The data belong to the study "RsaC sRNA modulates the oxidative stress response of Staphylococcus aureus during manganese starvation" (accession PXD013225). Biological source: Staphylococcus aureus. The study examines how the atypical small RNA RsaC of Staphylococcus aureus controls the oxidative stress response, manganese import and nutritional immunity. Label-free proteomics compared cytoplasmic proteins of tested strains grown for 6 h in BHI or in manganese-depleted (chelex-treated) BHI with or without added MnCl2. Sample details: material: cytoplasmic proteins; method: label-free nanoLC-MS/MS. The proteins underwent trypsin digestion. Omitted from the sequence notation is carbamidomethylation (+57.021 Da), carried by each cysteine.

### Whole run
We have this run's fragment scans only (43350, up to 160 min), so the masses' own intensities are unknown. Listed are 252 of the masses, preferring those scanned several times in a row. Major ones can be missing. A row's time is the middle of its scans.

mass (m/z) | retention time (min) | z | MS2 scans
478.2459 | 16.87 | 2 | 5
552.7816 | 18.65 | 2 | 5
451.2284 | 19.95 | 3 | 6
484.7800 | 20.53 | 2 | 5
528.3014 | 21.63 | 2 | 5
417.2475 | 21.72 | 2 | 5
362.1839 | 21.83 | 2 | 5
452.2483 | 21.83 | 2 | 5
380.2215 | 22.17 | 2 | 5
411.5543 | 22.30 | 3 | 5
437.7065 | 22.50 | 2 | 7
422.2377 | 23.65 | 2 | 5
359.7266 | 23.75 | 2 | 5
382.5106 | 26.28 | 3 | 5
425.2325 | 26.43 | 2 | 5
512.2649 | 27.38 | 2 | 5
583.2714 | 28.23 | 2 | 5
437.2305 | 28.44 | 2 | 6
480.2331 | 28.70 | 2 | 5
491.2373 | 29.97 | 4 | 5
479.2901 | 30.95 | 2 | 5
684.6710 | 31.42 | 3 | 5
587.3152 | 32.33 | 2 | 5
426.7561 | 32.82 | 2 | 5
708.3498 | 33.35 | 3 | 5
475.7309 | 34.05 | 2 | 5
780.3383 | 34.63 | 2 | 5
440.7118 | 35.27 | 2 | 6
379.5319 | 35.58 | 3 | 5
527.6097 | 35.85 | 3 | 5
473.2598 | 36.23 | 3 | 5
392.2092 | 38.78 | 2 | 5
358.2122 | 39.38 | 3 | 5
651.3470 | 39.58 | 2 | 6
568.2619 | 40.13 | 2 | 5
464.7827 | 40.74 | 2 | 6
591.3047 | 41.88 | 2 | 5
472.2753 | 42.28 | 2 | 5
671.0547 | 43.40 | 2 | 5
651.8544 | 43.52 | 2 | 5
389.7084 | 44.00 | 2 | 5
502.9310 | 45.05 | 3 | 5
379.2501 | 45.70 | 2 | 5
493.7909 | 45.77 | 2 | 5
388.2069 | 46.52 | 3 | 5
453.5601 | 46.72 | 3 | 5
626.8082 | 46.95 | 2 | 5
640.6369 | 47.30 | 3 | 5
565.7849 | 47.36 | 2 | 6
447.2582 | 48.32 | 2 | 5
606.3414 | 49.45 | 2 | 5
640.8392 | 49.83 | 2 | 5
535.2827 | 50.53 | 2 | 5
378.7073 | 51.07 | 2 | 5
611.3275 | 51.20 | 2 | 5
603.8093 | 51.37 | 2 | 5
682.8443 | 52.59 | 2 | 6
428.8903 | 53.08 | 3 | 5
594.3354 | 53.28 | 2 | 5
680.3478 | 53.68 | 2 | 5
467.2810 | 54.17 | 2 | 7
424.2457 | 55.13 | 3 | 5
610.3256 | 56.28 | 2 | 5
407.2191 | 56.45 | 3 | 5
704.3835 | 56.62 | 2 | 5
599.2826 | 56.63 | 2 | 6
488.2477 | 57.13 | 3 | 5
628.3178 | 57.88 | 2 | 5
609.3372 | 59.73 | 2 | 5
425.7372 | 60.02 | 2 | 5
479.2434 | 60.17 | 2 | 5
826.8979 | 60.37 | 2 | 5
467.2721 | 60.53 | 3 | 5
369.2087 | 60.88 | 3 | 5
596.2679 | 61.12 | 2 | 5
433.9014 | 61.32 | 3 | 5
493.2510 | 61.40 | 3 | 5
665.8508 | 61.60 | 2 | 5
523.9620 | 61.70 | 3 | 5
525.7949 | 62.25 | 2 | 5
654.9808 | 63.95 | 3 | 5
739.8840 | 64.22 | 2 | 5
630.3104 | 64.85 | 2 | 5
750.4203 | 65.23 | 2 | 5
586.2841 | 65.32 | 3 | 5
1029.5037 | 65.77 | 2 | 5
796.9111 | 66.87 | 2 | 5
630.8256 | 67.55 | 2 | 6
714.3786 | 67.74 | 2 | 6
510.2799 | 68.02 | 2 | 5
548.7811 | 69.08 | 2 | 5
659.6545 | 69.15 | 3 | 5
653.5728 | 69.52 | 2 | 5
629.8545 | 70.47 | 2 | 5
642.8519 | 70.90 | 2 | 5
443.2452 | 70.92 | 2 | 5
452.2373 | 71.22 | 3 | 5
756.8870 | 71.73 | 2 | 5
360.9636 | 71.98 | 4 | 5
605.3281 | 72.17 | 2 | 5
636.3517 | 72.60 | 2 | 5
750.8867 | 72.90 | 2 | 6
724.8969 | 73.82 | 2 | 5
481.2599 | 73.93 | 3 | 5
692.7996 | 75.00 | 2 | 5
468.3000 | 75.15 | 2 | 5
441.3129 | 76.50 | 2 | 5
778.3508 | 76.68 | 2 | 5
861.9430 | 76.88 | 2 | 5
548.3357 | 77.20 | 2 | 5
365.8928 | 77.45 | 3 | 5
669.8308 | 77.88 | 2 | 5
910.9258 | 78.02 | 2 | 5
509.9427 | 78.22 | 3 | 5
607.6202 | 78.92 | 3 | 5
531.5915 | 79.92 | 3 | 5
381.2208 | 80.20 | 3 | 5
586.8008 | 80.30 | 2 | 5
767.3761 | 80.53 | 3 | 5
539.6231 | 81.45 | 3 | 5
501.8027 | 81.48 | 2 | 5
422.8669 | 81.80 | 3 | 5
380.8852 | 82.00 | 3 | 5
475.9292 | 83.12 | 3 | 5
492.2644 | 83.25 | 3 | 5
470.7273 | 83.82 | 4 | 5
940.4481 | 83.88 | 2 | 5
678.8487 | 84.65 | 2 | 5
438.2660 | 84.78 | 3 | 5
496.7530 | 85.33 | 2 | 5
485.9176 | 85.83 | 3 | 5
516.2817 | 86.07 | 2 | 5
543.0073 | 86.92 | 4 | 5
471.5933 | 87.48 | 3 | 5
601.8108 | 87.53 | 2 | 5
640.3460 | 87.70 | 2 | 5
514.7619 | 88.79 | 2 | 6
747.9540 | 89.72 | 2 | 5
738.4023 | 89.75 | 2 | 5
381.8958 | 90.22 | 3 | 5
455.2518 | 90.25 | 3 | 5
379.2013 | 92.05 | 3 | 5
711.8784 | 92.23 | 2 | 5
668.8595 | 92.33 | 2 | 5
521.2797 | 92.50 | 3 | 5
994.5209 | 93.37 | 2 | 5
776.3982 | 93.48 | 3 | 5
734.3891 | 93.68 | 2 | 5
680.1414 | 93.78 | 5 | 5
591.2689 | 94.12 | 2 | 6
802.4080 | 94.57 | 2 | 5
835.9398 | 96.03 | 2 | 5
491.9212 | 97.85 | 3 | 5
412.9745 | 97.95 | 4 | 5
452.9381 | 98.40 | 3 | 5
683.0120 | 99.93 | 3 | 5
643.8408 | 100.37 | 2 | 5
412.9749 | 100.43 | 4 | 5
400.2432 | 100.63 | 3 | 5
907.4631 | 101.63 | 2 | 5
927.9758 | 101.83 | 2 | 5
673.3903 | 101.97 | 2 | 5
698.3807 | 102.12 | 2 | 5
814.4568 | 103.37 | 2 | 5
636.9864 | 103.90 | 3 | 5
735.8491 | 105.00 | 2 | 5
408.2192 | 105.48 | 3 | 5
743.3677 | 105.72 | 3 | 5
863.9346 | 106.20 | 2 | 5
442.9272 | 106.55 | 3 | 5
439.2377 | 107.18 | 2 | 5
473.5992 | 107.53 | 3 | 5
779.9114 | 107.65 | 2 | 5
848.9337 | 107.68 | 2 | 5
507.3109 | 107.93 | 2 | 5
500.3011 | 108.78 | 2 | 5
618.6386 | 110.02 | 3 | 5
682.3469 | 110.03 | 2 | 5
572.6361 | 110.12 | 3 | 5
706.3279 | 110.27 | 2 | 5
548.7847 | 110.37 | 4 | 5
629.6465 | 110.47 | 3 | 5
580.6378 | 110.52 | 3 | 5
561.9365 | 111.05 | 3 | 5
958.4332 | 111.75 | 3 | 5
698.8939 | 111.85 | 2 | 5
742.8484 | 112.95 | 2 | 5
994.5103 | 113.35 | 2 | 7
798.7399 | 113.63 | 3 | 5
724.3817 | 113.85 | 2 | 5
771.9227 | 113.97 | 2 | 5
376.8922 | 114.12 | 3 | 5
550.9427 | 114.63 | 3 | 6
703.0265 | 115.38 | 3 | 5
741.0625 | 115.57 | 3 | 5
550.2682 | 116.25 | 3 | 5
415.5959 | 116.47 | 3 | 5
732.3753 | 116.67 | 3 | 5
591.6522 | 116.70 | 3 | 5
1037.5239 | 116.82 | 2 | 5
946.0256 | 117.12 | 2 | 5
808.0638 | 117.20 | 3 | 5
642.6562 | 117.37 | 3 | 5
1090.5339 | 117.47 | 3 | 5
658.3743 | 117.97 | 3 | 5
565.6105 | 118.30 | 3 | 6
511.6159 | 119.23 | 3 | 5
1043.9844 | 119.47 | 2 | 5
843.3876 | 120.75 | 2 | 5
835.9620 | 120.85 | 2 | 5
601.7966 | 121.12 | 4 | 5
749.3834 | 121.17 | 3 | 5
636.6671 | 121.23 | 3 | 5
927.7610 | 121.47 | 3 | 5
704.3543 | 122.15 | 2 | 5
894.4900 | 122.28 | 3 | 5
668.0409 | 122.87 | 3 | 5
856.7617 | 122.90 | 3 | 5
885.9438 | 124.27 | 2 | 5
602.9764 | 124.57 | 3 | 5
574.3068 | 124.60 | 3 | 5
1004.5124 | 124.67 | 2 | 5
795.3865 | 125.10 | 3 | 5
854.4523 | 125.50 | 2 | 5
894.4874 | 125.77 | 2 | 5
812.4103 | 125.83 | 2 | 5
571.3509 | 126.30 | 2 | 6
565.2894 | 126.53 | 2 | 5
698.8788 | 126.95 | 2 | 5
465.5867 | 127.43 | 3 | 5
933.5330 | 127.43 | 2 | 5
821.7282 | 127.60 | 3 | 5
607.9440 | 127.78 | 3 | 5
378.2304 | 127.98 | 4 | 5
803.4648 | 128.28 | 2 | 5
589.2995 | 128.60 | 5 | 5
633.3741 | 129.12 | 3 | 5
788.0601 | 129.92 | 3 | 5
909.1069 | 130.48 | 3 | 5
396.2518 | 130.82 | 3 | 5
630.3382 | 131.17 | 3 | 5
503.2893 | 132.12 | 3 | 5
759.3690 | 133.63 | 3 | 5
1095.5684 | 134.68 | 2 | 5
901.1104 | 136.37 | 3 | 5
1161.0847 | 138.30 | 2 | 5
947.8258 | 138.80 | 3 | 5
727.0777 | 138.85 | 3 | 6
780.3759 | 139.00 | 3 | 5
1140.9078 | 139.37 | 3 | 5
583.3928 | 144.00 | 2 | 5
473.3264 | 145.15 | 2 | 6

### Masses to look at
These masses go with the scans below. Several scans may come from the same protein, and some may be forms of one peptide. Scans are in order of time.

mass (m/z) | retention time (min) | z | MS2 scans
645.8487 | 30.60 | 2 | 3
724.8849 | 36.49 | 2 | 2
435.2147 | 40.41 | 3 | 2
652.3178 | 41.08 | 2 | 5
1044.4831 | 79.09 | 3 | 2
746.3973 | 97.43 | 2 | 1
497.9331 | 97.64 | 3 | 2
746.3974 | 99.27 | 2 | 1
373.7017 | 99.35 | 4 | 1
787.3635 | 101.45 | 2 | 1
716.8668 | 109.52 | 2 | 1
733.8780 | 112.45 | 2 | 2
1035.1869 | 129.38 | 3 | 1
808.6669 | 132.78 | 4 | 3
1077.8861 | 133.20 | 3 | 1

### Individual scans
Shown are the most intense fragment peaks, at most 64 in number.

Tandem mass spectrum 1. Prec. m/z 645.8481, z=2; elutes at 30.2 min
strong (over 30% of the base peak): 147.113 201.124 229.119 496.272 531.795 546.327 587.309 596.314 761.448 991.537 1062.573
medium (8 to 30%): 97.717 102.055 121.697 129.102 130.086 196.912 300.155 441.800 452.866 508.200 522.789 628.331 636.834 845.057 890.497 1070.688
Annotated peaks:
* 102.055 = imm. E
* 129.102 = y1-H2O
* 130.086 = y1-NH3
* 147.113 = y1
* 201.124 = a2
* 229.119 = b2
* 300.155 = b3
* 496.272 = y9++
* 522.789 = y10-H2O++
* 531.795 = y10++
* 546.327 = y5
* 587.309 = y11-H2O++
* 596.314 = y11++
* 636.834 = p-H2O++
* 761.448 = y7
* 890.497 = y8
* 991.537 = y9
* 1062.573 = y10
ID: VEATESKGTQLK
Estimated probability: 99%
Protein: Lipase 2 (lip2, P10335)

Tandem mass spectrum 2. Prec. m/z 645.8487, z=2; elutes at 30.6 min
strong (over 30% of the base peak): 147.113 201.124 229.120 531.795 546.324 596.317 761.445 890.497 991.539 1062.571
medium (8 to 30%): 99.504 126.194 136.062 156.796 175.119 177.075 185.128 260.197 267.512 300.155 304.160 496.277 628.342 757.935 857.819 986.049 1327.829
Same precursor as scan 1 and at about the same time. Shared peaks include scan 1's y5, y7, y8, y9, y9++, y10, y10++ and y11++.
Annotated peaks:
* 147.113 = y1
* 201.124 = a2
* 229.120 = b2
* 260.197 = y2
* 300.155 = b3
* 496.277 = y9++
* 531.795 = y10++
* 546.324 = y5
* 596.317 = y11++
* 761.445 = y7
* 890.497 = y8
* 991.539 = y9
* 1062.571 = y10
ID: VEATESKGTQLK
Estimated probability: 99%
Protein: Lipase 2 (lip2, P10335)

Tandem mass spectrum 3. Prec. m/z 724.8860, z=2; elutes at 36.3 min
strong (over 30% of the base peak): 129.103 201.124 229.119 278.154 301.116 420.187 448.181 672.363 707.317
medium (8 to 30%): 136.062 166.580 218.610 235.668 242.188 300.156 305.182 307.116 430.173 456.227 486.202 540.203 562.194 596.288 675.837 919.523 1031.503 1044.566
Compared with scan 2, the neutral mass is about 158.07 Da heavier. Recurring here: scan 2's b2 and b3. Shifted by that mass: that scan's y1 to 305.182 (y3 here), y7 to 919.523 (y9 here).
Annotated peaks:
* 201.124 = a2
* 229.119 = b2
* 300.156 = b3
* 305.182 = y3
* 672.363 = b13++
* 919.523 = y9
* 1031.503 = b10
ID: VEATESKGTQLKAS
Estimated probability: 90%
Protein: Lipase 2 (lip2, P10335)

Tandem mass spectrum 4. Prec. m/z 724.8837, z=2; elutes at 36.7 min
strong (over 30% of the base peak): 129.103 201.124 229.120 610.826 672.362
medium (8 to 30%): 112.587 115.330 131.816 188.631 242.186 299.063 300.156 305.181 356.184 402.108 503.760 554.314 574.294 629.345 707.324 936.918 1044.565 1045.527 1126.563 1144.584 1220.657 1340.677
Same precursor as scan 3 and at about the same time. Recurring here: scan 3's b2, b3, b13++ and y3.
Annotated peaks:
* 201.124 = a2
* 229.120 = b2
* 242.186 = internal LK
* 300.156 = b3
* 305.181 = y3
* 610.826 = y12++
* 672.362 = b13++
* 1126.563 = b11-H2O
* 1144.584 = b11
* 1220.657 = y12
ID: VEATESKGTQLKAS
Estimated probability: 90%
Protein: Lipase 2 (lip2, P10335)

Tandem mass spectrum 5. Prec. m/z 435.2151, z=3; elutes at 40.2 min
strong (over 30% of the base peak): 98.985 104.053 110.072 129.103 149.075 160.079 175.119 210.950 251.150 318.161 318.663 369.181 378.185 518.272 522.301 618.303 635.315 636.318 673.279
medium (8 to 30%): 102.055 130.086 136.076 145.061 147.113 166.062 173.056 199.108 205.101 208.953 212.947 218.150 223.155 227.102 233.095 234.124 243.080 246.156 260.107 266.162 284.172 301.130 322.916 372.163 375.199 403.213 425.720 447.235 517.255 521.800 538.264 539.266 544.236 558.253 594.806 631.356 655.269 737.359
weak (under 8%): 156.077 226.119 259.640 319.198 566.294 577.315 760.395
Annotated peaks:
* 102.055 = imm. E
* 110.072 = imm. H
* 129.103 = y1-H2O
* 130.086 = y1-NH3
* 136.076 = imm. Y
* 145.061 = a2
* 147.113 = y1
* 173.056 = b2
* 259.640 = y4++
* 266.162 = y2-H2O
* 284.172 = y2
* 447.235 = y3
* 518.272 = y4
* 544.236 = b5
* 566.294 = y9++
* 594.806 = y10++
* 631.356 = y5
* 655.269 = b6-H2O
* 673.279 = b6
* 760.395 = y6
ID: N[Deamidated]GNKEEIAYHK
Estimated probability: 99%
Protein: Lipase 2 (lip2, P10335)

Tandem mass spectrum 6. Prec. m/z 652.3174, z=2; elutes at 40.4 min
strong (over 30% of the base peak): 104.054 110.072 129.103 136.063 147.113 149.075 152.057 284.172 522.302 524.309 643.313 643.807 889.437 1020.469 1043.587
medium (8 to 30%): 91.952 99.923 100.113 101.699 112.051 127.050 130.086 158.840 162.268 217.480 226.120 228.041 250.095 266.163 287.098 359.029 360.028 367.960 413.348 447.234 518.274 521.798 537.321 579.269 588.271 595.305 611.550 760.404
The same neutral mass as scan 5, at another charge and at about the same time. Recurring here: that scan's y1, y2, y3, y4 and y6.
Annotated peaks:
* 110.072 = imm. H
* 129.103 = y1-H2O
* 130.086 = y1-NH3
* 147.113 = y1
* 266.163 = y2-H2O
* 284.172 = y2
* 287.098 = b3
* 447.234 = y3
* 518.274 = y4
* 579.269 = b10++
* 643.313 = p-H2O++
* 643.807 = p-NH3++
* 760.404 = y6
* 889.437 = y7
* 1020.469 = b9
ID: N[Deamidated]GNKEEIAYHK
Estimated probability: 50%
Runners-up: NGN[Deamidated]KEEIAYHK 45%
Same sequence; the site is what is uncertain.
Protein: Lipase 2 (lip2, P10335)

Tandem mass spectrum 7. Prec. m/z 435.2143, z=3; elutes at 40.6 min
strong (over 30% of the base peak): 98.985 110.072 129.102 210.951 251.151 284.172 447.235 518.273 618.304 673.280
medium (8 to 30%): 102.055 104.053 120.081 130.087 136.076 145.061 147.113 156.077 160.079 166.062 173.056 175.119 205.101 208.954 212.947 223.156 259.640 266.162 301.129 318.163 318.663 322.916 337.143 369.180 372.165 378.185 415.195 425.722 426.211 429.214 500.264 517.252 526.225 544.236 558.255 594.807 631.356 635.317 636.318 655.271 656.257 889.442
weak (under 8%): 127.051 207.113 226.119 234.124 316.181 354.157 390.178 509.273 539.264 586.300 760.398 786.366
Same precursor as scan 5 and at about the same time. Shared peaks include scan 5's y1, y2, y3, y4, y4++, y5, y6 and y10++.
Annotated peaks:
* 102.055 = imm. E
* 110.072 = imm. H
* 129.102 = y1-H2O
* 130.087 = y1-NH3
* 136.076 = imm. Y
* 145.061 = a2
* 147.113 = y1
* 173.056 = b2
* 259.640 = y4++
* 266.162 = y2-H2O
* 284.172 = y2
* 301.129 = internal YH
* 316.181 = y5++
* 337.143 = b6++
* 372.165 = internal AYH
* 415.195 = b4
* 429.214 = p-H2O+++
* 447.235 = y3
* 500.264 = y8-H2O++
* 509.273 = y8++
* 518.273 = y4
* 526.225 = b5-H2O
* 544.236 = b5
* 594.807 = y10++
* 631.356 = y5
* 655.271 = b6-H2O
* 656.257 = b6-NH3
* 673.280 = b6
* 760.398 = y6
* 786.366 = b7
* 889.442 = y7
ID: N[Deamidated]GNKEEIAYHK
Estimated probability: 99%
Protein: Lipase 2 (lip2, P10335)

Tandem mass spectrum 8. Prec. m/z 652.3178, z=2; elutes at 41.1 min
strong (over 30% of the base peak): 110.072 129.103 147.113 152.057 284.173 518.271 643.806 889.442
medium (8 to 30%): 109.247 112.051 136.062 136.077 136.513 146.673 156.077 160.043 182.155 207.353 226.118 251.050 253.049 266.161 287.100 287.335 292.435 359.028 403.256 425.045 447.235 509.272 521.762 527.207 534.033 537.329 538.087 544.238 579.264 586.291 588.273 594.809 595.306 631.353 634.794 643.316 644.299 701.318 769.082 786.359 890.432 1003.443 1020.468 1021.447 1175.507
Same neutral mass as scan 7, at another charge. Recurring here: that scan's y1, y2, y3, y4, y5, y7, y8++ and y10++.
Annotated peaks:
* 110.072 = imm. H
* 129.103 = y1-H2O
* 136.077 = imm. Y
* 147.113 = y1
* 266.161 = y2-H2O
* 284.173 = y2
* 287.100 = b3
* 447.235 = y3
* 509.272 = y8++
* 518.271 = y4
* 527.207 = b5-NH3
* 544.238 = b5
* 579.264 = b10++
* 586.291 = y10-NH3++
* 594.809 = y10++
* 595.306 = y10++ 13C
* 631.353 = y5
* 643.316 = p-H2O++
* 643.806 = p-NH3++
* 786.359 = b7
* 889.442 = y7
* 1003.443 = b9-NH3
* 1020.468 = b9
ID: N[Deamidated]GNKEEIAYHK
Estimated probability: 90%
Runners-up: NGN[Deamidated]KEEIAYHK 5%
Same sequence; the site is what is uncertain.
Protein: Lipase 2 (lip2, P10335)

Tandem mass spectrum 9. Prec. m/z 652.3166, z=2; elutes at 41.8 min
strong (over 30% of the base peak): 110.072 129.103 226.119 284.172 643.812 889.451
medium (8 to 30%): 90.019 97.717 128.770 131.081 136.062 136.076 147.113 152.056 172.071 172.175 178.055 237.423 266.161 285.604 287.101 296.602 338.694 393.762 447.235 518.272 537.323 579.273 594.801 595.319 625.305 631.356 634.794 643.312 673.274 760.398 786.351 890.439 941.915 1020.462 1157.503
Same precursor as scan 8. Shared peaks include that scan's b10++, y1, y2, y3, y4, y5, y7 and y10++.
Annotated peaks:
* 110.072 = imm. H
* 129.103 = y1-H2O
* 136.076 = imm. Y
* 147.113 = y1
* 172.071 = internal GN
* 266.161 = y2-H2O
* 284.172 = y2
* 287.101 = b3
* 447.235 = y3
* 518.272 = y4
* 579.273 = b10++
* 594.801 = y10++
* 631.356 = y5
* 643.312 = p-H2O++
* 643.812 = p-NH3++
* 673.274 = b6
* 760.398 = y6
* 786.351 = b7
* 889.451 = y7
* 1020.462 = b9
* 1157.503 = b10
ID: N[Deamidated]GNKEEIAYHK
Estimated probability: 85%
Runners-up: NGN[Deamidated]KEEIAYHK 15%
Same sequence; the site is what is uncertain.
Protein: Lipase 2 (lip2, P10335)

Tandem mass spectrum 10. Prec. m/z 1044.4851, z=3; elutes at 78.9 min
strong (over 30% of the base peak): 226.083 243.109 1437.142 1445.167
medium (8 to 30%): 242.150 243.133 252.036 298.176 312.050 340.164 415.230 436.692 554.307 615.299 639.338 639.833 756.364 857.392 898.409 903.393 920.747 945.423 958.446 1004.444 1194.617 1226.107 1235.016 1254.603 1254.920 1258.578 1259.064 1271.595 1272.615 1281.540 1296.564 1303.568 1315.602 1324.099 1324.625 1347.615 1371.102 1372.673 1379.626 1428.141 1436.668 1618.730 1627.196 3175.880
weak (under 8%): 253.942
Annotated peaks:
* 226.083 = b2-NH3
* 242.150 = y2-H2O
* 243.109 = b2
* 243.133 = y2-NH3
* 298.176 = internal PVT
* 340.164 = b3
* 615.299 = internal PVTSET
* 756.364 = b7
* 857.392 = b8
* 945.423 = y8
* 1254.603 = y11-NH3
* 1271.595 = y11
* 1296.564 = y23++
* 1371.102 = b25-NH3++
* 1372.673 = y12
* 1379.626 = b25++
* 1428.141 = b26-NH3++
* 1436.668 = b26++
* 1445.167 = y26++
ID: NQPVTSETPEKACTSETPKTPEETDNQL
Estimated probability: 90%
Protein: DUF805 domain-containing protein (GZ130_06120, A0ABD6JI25)

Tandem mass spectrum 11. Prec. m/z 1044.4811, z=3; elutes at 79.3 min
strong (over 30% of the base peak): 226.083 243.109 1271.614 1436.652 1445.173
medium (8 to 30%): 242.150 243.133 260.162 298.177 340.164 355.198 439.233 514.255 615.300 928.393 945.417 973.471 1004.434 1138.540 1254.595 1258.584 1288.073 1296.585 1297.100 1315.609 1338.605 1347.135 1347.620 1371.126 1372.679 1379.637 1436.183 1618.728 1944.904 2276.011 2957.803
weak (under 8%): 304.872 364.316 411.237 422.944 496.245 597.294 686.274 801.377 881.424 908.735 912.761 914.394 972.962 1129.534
The same precursor as scan 10 and at about the same time. Shared peaks include scan 10's b3, b25++, b26++, y8, y11, y12, y23++ and y26++.
Annotated peaks:
* 226.083 = b2-NH3
* 242.150 = y2-H2O
* 243.109 = b2
* 243.133 = y2-NH3
* 260.162 = y2
* 298.177 = internal PVT
* 340.164 = b3
* 355.198 = internal PEK
* 411.237 = a4
* 439.233 = b4
* 514.255 = internal PVTSE
* 597.294 = b11-H2O++
* 615.300 = internal PVTSET
* 928.393 = y8-NH3
* 945.417 = y8
* 1129.534 = y20-NH3++
* 1254.595 = y11-NH3
* 1271.614 = y11
* 1288.073 = y23-NH3++
* 1296.585 = y23++
* 1338.605 = y24-NH3++
* 1347.135 = y24++
* 1371.126 = b25-NH3++
* 1372.679 = y12
* 1379.637 = b25++
* 1436.183 = y26-H2O++
* 1436.652 = b26++
* 1445.173 = y26++
ID: NQPVTSETPEKACTSETPKTPEETDNQL
Estimated probability: 90%
Protein: DUF805 domain-containing protein (GZ130_06120, A0ABD6JI25)

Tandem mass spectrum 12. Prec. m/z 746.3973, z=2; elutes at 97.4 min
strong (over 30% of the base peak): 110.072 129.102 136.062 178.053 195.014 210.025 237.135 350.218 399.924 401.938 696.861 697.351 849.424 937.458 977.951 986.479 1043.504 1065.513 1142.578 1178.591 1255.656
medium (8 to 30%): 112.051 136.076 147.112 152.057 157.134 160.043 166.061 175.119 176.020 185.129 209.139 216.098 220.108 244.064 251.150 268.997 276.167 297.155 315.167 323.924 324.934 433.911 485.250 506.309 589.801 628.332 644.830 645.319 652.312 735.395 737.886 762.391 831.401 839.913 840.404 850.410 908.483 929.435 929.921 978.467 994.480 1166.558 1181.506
Annotated peaks:
* 110.072 = imm. H
* 175.119 = y1
* 209.139 = a2
* 237.135 = b2
* 350.218 = b3
* 506.309 = b5
* 628.332 = y12++
* 696.861 = y13++
* 737.886 = p-NH3++
* 762.391 = y7
* 849.424 = y8
* 986.479 = y9
* 1043.504 = y10
* 1142.578 = y11
* 1255.656 = y12
ID: VHLVGHSMGGQTIR
Estimated probability: 99%
Protein: Lipase 2 (lip2, P10335) (or a close relative)
Probable co-eluting peptide: VSQIQSDHLFYR [z=2] - b3 315.167, y3 485.250, y5 735.395, y7 937.458, y8 1065.513, y9 1178.591

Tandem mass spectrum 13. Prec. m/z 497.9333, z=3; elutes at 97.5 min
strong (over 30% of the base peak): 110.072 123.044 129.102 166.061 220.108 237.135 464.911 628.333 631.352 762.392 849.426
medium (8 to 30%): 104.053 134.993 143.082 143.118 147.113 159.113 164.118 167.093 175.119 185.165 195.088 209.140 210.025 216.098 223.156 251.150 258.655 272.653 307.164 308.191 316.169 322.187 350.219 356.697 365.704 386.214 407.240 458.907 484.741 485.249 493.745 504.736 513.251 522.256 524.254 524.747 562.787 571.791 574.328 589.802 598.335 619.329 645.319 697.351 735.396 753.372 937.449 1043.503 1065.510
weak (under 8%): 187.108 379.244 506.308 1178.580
Same neutral mass as scan 12, at another charge and at about the same time. The peaks in common include that scan's b2, b3, b5, y1, y7, y8, y10 and y12++.
Annotated peaks:
* 104.053 = imm. M
* 110.072 = imm. H
* 167.093 = internal GH-CO
* 175.119 = y1
* 195.088 = internal GH
* 209.140 = a2
* 223.156 = internal HL-CO
* 237.135 = b2
* 251.150 = internal HL
* 322.187 = b6++
* 350.219 = b3
* 356.697 = b7-H2O++
* 365.704 = b7++
* 407.240 = internal HLVG
* 464.911 = y13+++
* 484.741 = y9-H2O++
* 493.745 = y9++
* 506.308 = b5
* 513.251 = y10-H2O++
* 522.256 = y10++
* 562.787 = y11-H2O++
* 571.791 = y11++
* 574.328 = y5
* 619.329 = y12-H2O++
* 628.333 = y12++
* 631.352 = y6
* 762.392 = y7
* 849.426 = y8
* 1043.503 = y10
ID: VHLVGHSMGGQTIR
Estimated probability: 99%
Protein: Lipase 2 (lip2, P10335) (or a close relative)

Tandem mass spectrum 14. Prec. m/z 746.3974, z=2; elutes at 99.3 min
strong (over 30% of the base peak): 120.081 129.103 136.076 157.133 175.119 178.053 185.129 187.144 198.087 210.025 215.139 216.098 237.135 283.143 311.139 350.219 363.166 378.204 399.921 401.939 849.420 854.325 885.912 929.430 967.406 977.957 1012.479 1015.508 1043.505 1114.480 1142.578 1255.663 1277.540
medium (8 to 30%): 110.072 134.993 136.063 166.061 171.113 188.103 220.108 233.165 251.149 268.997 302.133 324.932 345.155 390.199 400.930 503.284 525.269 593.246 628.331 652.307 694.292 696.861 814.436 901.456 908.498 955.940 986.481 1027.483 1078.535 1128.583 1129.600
The same precursor as scan 12, but 2 min later. Shared peaks include scan 12's y1, y8, y9, y10, y11, y12, y12++ and y13++.
Annotated peaks:
* 110.072 = imm. H
* 175.119 = y1
* 237.135 = b2
* 350.219 = b3
* 628.331 = y12++
* 696.861 = y13++
* 849.420 = y8
* 986.481 = y9
* 1043.505 = y10
* 1142.578 = y11
* 1255.663 = y12
ID: VHLVGHSMGGQTIR
Estimated probability: 99%
Protein: Lipase 2 (lip2, P10335) (or a close relative)
Probable co-eluting peptide: TIYFICTGNSCR [z=2] - b2 215.139, b3 378.204, b4 525.269, y5 593.246, y6 694.292, y7 854.325, y8 967.406, y9 1114.480, y10 1277.540

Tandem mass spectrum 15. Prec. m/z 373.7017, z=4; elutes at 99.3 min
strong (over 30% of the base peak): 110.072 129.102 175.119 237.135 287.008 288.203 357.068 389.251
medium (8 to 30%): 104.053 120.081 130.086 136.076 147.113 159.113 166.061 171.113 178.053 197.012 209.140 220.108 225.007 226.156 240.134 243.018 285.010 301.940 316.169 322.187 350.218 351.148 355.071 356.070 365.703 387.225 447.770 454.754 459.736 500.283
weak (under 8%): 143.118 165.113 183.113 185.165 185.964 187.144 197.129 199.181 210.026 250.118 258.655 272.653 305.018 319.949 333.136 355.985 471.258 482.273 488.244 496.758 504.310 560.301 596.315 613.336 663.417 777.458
Same neutral mass as scan 13, in a different charge state, but 2 min later. Shared peaks include scan 13's b2, b3, b6++, b7++ and y1.
Annotated peaks:
* 104.053 = imm. M
* 110.072 = imm. H
* 175.119 = y1
* 209.140 = a2
* 237.135 = b2
* 288.203 = y2
* 322.187 = b6++
* 350.218 = b3
* 365.703 = b7++
* 389.251 = y3
* 459.736 = b9++
* 488.244 = b10++
* 500.283 = y4-NH3
* 613.336 = y6-H2O
ID: VHLVGHSMGGQTIR
Estimated probability: 99%
Protein: Lipase 2 (lip2, P10335) (or a close relative)

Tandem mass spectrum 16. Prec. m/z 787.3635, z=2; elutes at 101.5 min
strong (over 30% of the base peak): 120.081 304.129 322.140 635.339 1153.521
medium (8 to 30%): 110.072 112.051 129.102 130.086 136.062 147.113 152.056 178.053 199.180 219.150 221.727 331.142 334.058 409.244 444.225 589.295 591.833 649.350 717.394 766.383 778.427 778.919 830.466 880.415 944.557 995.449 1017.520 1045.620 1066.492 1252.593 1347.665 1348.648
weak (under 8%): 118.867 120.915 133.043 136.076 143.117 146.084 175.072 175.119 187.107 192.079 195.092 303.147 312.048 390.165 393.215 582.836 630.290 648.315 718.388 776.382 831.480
Annotated peaks:
* 120.081 = imm. F
* 129.102 = y1-H2O
* 130.086 = y1-NH3
* 136.076 = imm. Y
* 147.113 = y1
* 175.072 = b2
* 187.107 = internal VS
* 304.129 = b3-H2O
* 322.140 = b3
* 390.165 = internal PEY
* 409.244 = y3
* 635.339 = y5
* 766.383 = y6
* 880.415 = y7
* 995.449 = y8
* 1066.492 = y9
* 1153.521 = y10
* 1252.593 = y11
ID: SSFVSADNMPEYVK
Estimated probability: 99%
Protein: Monofunctional glycosyltransferase (mgt, Q99T05)

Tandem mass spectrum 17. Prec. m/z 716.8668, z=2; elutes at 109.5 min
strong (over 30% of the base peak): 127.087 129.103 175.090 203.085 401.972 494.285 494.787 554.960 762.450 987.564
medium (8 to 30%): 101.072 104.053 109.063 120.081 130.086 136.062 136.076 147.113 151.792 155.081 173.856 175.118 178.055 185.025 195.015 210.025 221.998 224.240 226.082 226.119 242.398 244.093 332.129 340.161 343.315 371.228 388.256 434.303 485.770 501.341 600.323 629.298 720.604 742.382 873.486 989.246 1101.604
Annotated peaks:
* 101.072 = imm. Q
* 104.053 = imm. M
* 120.081 = imm. F
* 129.103 = y1-H2O
* 130.086 = y1-NH3
* 147.113 = y1
* 175.090 = a2
* 203.085 = b2
* 226.082 = internal EN-H2O
* 226.119 = internal PQ
* 244.093 = internal EN
* 332.129 = b3
* 340.161 = internal NPQ
* 371.228 = y3-NH3
* 388.256 = y3
* 485.770 = y8-NH3++
* 494.285 = y8++
* 494.787 = y8++ 13C
* 501.341 = y4
* 762.450 = y6
* 873.486 = y7-NH3
* 987.564 = y8
* 1101.604 = y9
ID: AMENPQNFIQLK
Estimated probability: 99%
Protein: DNA topoisomerase 3 (topB, Q99S17)

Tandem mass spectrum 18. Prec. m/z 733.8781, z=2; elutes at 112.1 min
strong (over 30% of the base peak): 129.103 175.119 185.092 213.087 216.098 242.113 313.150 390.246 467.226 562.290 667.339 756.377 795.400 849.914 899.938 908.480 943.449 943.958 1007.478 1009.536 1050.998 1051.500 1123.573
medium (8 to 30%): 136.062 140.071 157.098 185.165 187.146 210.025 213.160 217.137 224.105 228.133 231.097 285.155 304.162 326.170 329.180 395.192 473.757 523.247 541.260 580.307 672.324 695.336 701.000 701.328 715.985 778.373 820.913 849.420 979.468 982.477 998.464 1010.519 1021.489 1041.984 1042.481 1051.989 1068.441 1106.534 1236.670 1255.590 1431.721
Annotated peaks:
* 175.119 = y1
* 213.087 = b2-H2O
* 231.097 = b2
* 304.162 = y2
* 326.170 = b3-H2O
* 329.180 = internal TLN
* 467.226 = y3
* 541.260 = b5-H2O
* 562.290 = y9++
* 580.307 = y4
* 667.339 = y5
* 778.373 = y6-NH3
* 795.400 = y6
* 908.480 = y7
* 1009.536 = y8
* 1106.534 = y9-NH3
* 1123.573 = y9
* 1236.670 = y10
ID: ETLNTLQSLYER
Estimated probability: 99%
Protein: DNA topoisomerase 3 (topB, Q99S17)

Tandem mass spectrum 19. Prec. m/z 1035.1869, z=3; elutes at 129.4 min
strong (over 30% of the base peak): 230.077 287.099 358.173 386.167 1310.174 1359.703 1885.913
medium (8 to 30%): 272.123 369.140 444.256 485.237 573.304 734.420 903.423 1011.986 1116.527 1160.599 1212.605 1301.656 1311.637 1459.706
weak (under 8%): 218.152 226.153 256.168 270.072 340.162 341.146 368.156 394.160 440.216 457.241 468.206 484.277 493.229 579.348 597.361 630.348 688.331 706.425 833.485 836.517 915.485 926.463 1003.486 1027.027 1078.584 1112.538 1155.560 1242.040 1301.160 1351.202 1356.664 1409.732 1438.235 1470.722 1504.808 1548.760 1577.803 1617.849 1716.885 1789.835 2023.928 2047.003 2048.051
Annotated peaks:
* 230.077 = b2
* 256.168 = internal GVV
* 270.072 = b3-NH3
* 272.123 = internal DGV
* 287.099 = b3
* 340.162 = internal NQP
* 358.173 = a4
* 368.156 = b4-H2O
* 369.140 = b4-NH3
* 386.167 = b4
* 444.256 = y4
* 457.241 = a5
* 468.206 = b5-NH3
* 484.277 = internal PVISS
* 485.237 = b5
* 493.229 = y9-NH3++
* 573.304 = y5
* 597.361 = internal PVISSL
* 688.331 = y6
* 903.423 = y8
* 1003.486 = y18-NH3++
* 1011.986 = y18++
* 1116.527 = y10
* 1155.560 = y21++
* 1301.160 = y24-H2O++
* 1301.656 = y24-NH3++
* 1310.174 = y24++
* 1351.202 = y25-NH3++
* 1359.703 = y25++
* 1459.706 = y13
* 1885.913 = y17
ID: NDGVVPVISSLHPSNQPFVNVTNDEPATR
Estimated probability: 90%
Protein: Lipase 2 (lip2, P10335)

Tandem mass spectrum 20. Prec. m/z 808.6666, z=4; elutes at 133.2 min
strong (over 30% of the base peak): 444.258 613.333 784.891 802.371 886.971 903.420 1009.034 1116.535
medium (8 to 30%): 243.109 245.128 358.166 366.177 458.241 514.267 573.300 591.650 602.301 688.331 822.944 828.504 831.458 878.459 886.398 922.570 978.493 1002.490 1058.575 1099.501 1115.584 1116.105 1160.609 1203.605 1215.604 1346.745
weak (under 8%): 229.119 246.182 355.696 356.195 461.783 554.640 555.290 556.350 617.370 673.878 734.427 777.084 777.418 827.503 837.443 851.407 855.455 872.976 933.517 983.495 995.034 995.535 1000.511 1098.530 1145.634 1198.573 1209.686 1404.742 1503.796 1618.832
Against scan 19, this peptide measures about 128.10 Da heavier. Recurring here: scan 19's y4, y5, y6, y8 and y10. Shifted by that mass: scan 19's b4 to 514.267 (b5 here), b5 to 613.333 (b6 here).
Annotated peaks:
* 243.109 = internal NQ
* 245.128 = internal PF
* 355.696 = b7++
* 444.258 = y4
* 458.241 = internal PFVN
* 514.267 = b5
* 555.290 = y5-H2O
* 573.300 = y5
* 591.650 = b17+++
* 613.333 = b6
* 673.878 = b13++
* 688.331 = y6
* 777.084 = b22+++
* 777.418 = b22+++ 13C
* 802.371 = y7
* 822.944 = b16++
* 851.407 = y15++
* 878.459 = b17-NH3++
* 886.398 = y8-NH3
* 886.971 = b17++
* 903.420 = y8
* 1000.511 = b19-NH3++
* 1002.490 = y9
* 1009.034 = b19++
* 1058.575 = b20++
* 1098.530 = y10-H2O
* 1099.501 = y10-NH3
* 1115.584 = b21++
* 1116.535 = y10
* 1198.573 = y11-NH3
* 1209.686 = b12
* 1215.604 = y11
* 1346.745 = b13
ID: KNDGVVPVISSLHPSNQPFVNVTNDEPATR
Estimated probability: 99%
Protein: Lipase 2 (lip2, P10335)

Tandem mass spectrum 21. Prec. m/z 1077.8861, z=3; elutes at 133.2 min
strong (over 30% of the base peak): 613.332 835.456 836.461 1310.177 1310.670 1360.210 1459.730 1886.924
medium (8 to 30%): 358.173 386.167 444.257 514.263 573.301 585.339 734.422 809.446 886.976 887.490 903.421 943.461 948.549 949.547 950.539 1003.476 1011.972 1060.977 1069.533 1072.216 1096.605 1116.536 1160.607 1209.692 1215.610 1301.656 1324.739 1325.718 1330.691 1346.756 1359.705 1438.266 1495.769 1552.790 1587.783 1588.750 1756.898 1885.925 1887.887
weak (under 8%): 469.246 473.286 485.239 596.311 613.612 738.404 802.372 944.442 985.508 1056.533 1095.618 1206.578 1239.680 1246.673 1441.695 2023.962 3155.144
Same neutral mass as scan 20, at another charge and at about the same time. Recurring here: scan 20's b13, b17++, y4, y5, y7, y8, y10 and y11.
Annotated peaks:
* 358.173 = b3
* 386.167 = internal NDGV
* 444.257 = y4
* 514.263 = b5
* 573.301 = y5
* 585.339 = a6
* 596.311 = b6-NH3
* 613.332 = b6
* 802.372 = y7
* 809.446 = b8
* 886.976 = b17++
* 903.421 = y8
* 943.461 = y17++
* 1003.476 = y18-NH3++
* 1011.972 = y18++
* 1072.216 = p-NH3+++
* 1096.605 = b11
* 1116.536 = y10
* 1209.692 = b12
* 1215.610 = y11
* 1301.656 = y24-NH3++
* 1310.177 = y24++
* 1310.670 = y24++ 13C
* 1346.756 = b13
* 1359.705 = y25++
* 1441.695 = y13-H2O
* 1459.730 = y13
* 1587.783 = y14
* 1885.925 = y17
* 1886.924 = y17 13C
ID: KNDGVVPVISSLHPSNQPFVNVTNDEPATR
Estimated probability: 99%
Protein: Lipase 2 (lip2, P10335)

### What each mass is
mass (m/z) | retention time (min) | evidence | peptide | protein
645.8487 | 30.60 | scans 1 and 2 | VEATESKGTQLK | lip2
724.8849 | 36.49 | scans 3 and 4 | VEATESKGTQLKAS | lip2
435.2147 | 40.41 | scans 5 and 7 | N[Deamidated]GNKEEIAYHK | lip2
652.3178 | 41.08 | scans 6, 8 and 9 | N[Deamidated]GNKEEIAYHK (site uncertain) | lip2
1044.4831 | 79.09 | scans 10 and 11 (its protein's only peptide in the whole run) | NQPVTSETPEKACTSETPKTPEETDNQL | DUF805 domain-containing protein (A0ABD6JI25) (rests on one peptide)
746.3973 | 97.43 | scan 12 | VHLVGHSMGGQTIR | lip2 (or a close relative)
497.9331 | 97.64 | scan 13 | VHLVGHSMGGQTIR | lip2 (or a close relative)
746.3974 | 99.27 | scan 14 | VHLVGHSMGGQTIR | lip2 (or a close relative)
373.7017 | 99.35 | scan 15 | VHLVGHSMGGQTIR | lip2 (or a close relative)
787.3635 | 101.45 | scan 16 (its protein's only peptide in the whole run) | SSFVSADNMPEYVK | mgt (rests on one peptide)
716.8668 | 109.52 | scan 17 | AMENPQNFIQLK | topB
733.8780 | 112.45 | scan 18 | ETLNTLQSLYER | topB
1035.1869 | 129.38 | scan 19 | NDGVVPVISSLHPSNQPFVNVTNDEPATR | lip2
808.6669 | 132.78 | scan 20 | KNDGVVPVISSLHPSNQPFVNVTNDEPATR | lip2
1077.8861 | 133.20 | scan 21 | KNDGVVPVISSLHPSNQPFVNVTNDEPATR | lip2

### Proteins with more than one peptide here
- Scans 1, 2, 3, 4, 5, 6, 7, 8, 9, 12, 13, 14, 15, 19, 20 and 21: 6 peptides of Lipase 2 (lip2, P10335). These scans cover residues 406-419, 427-437, 601-630 and 677-690 of its 690 residues. 1 of the peptides could also come from a close relative.
- Scans 17 and 18: 2 peptides of DNA topoisomerase 3 (topB, Q99S17). These scans cover residues 288-299 and 474-485 of its 711 residues.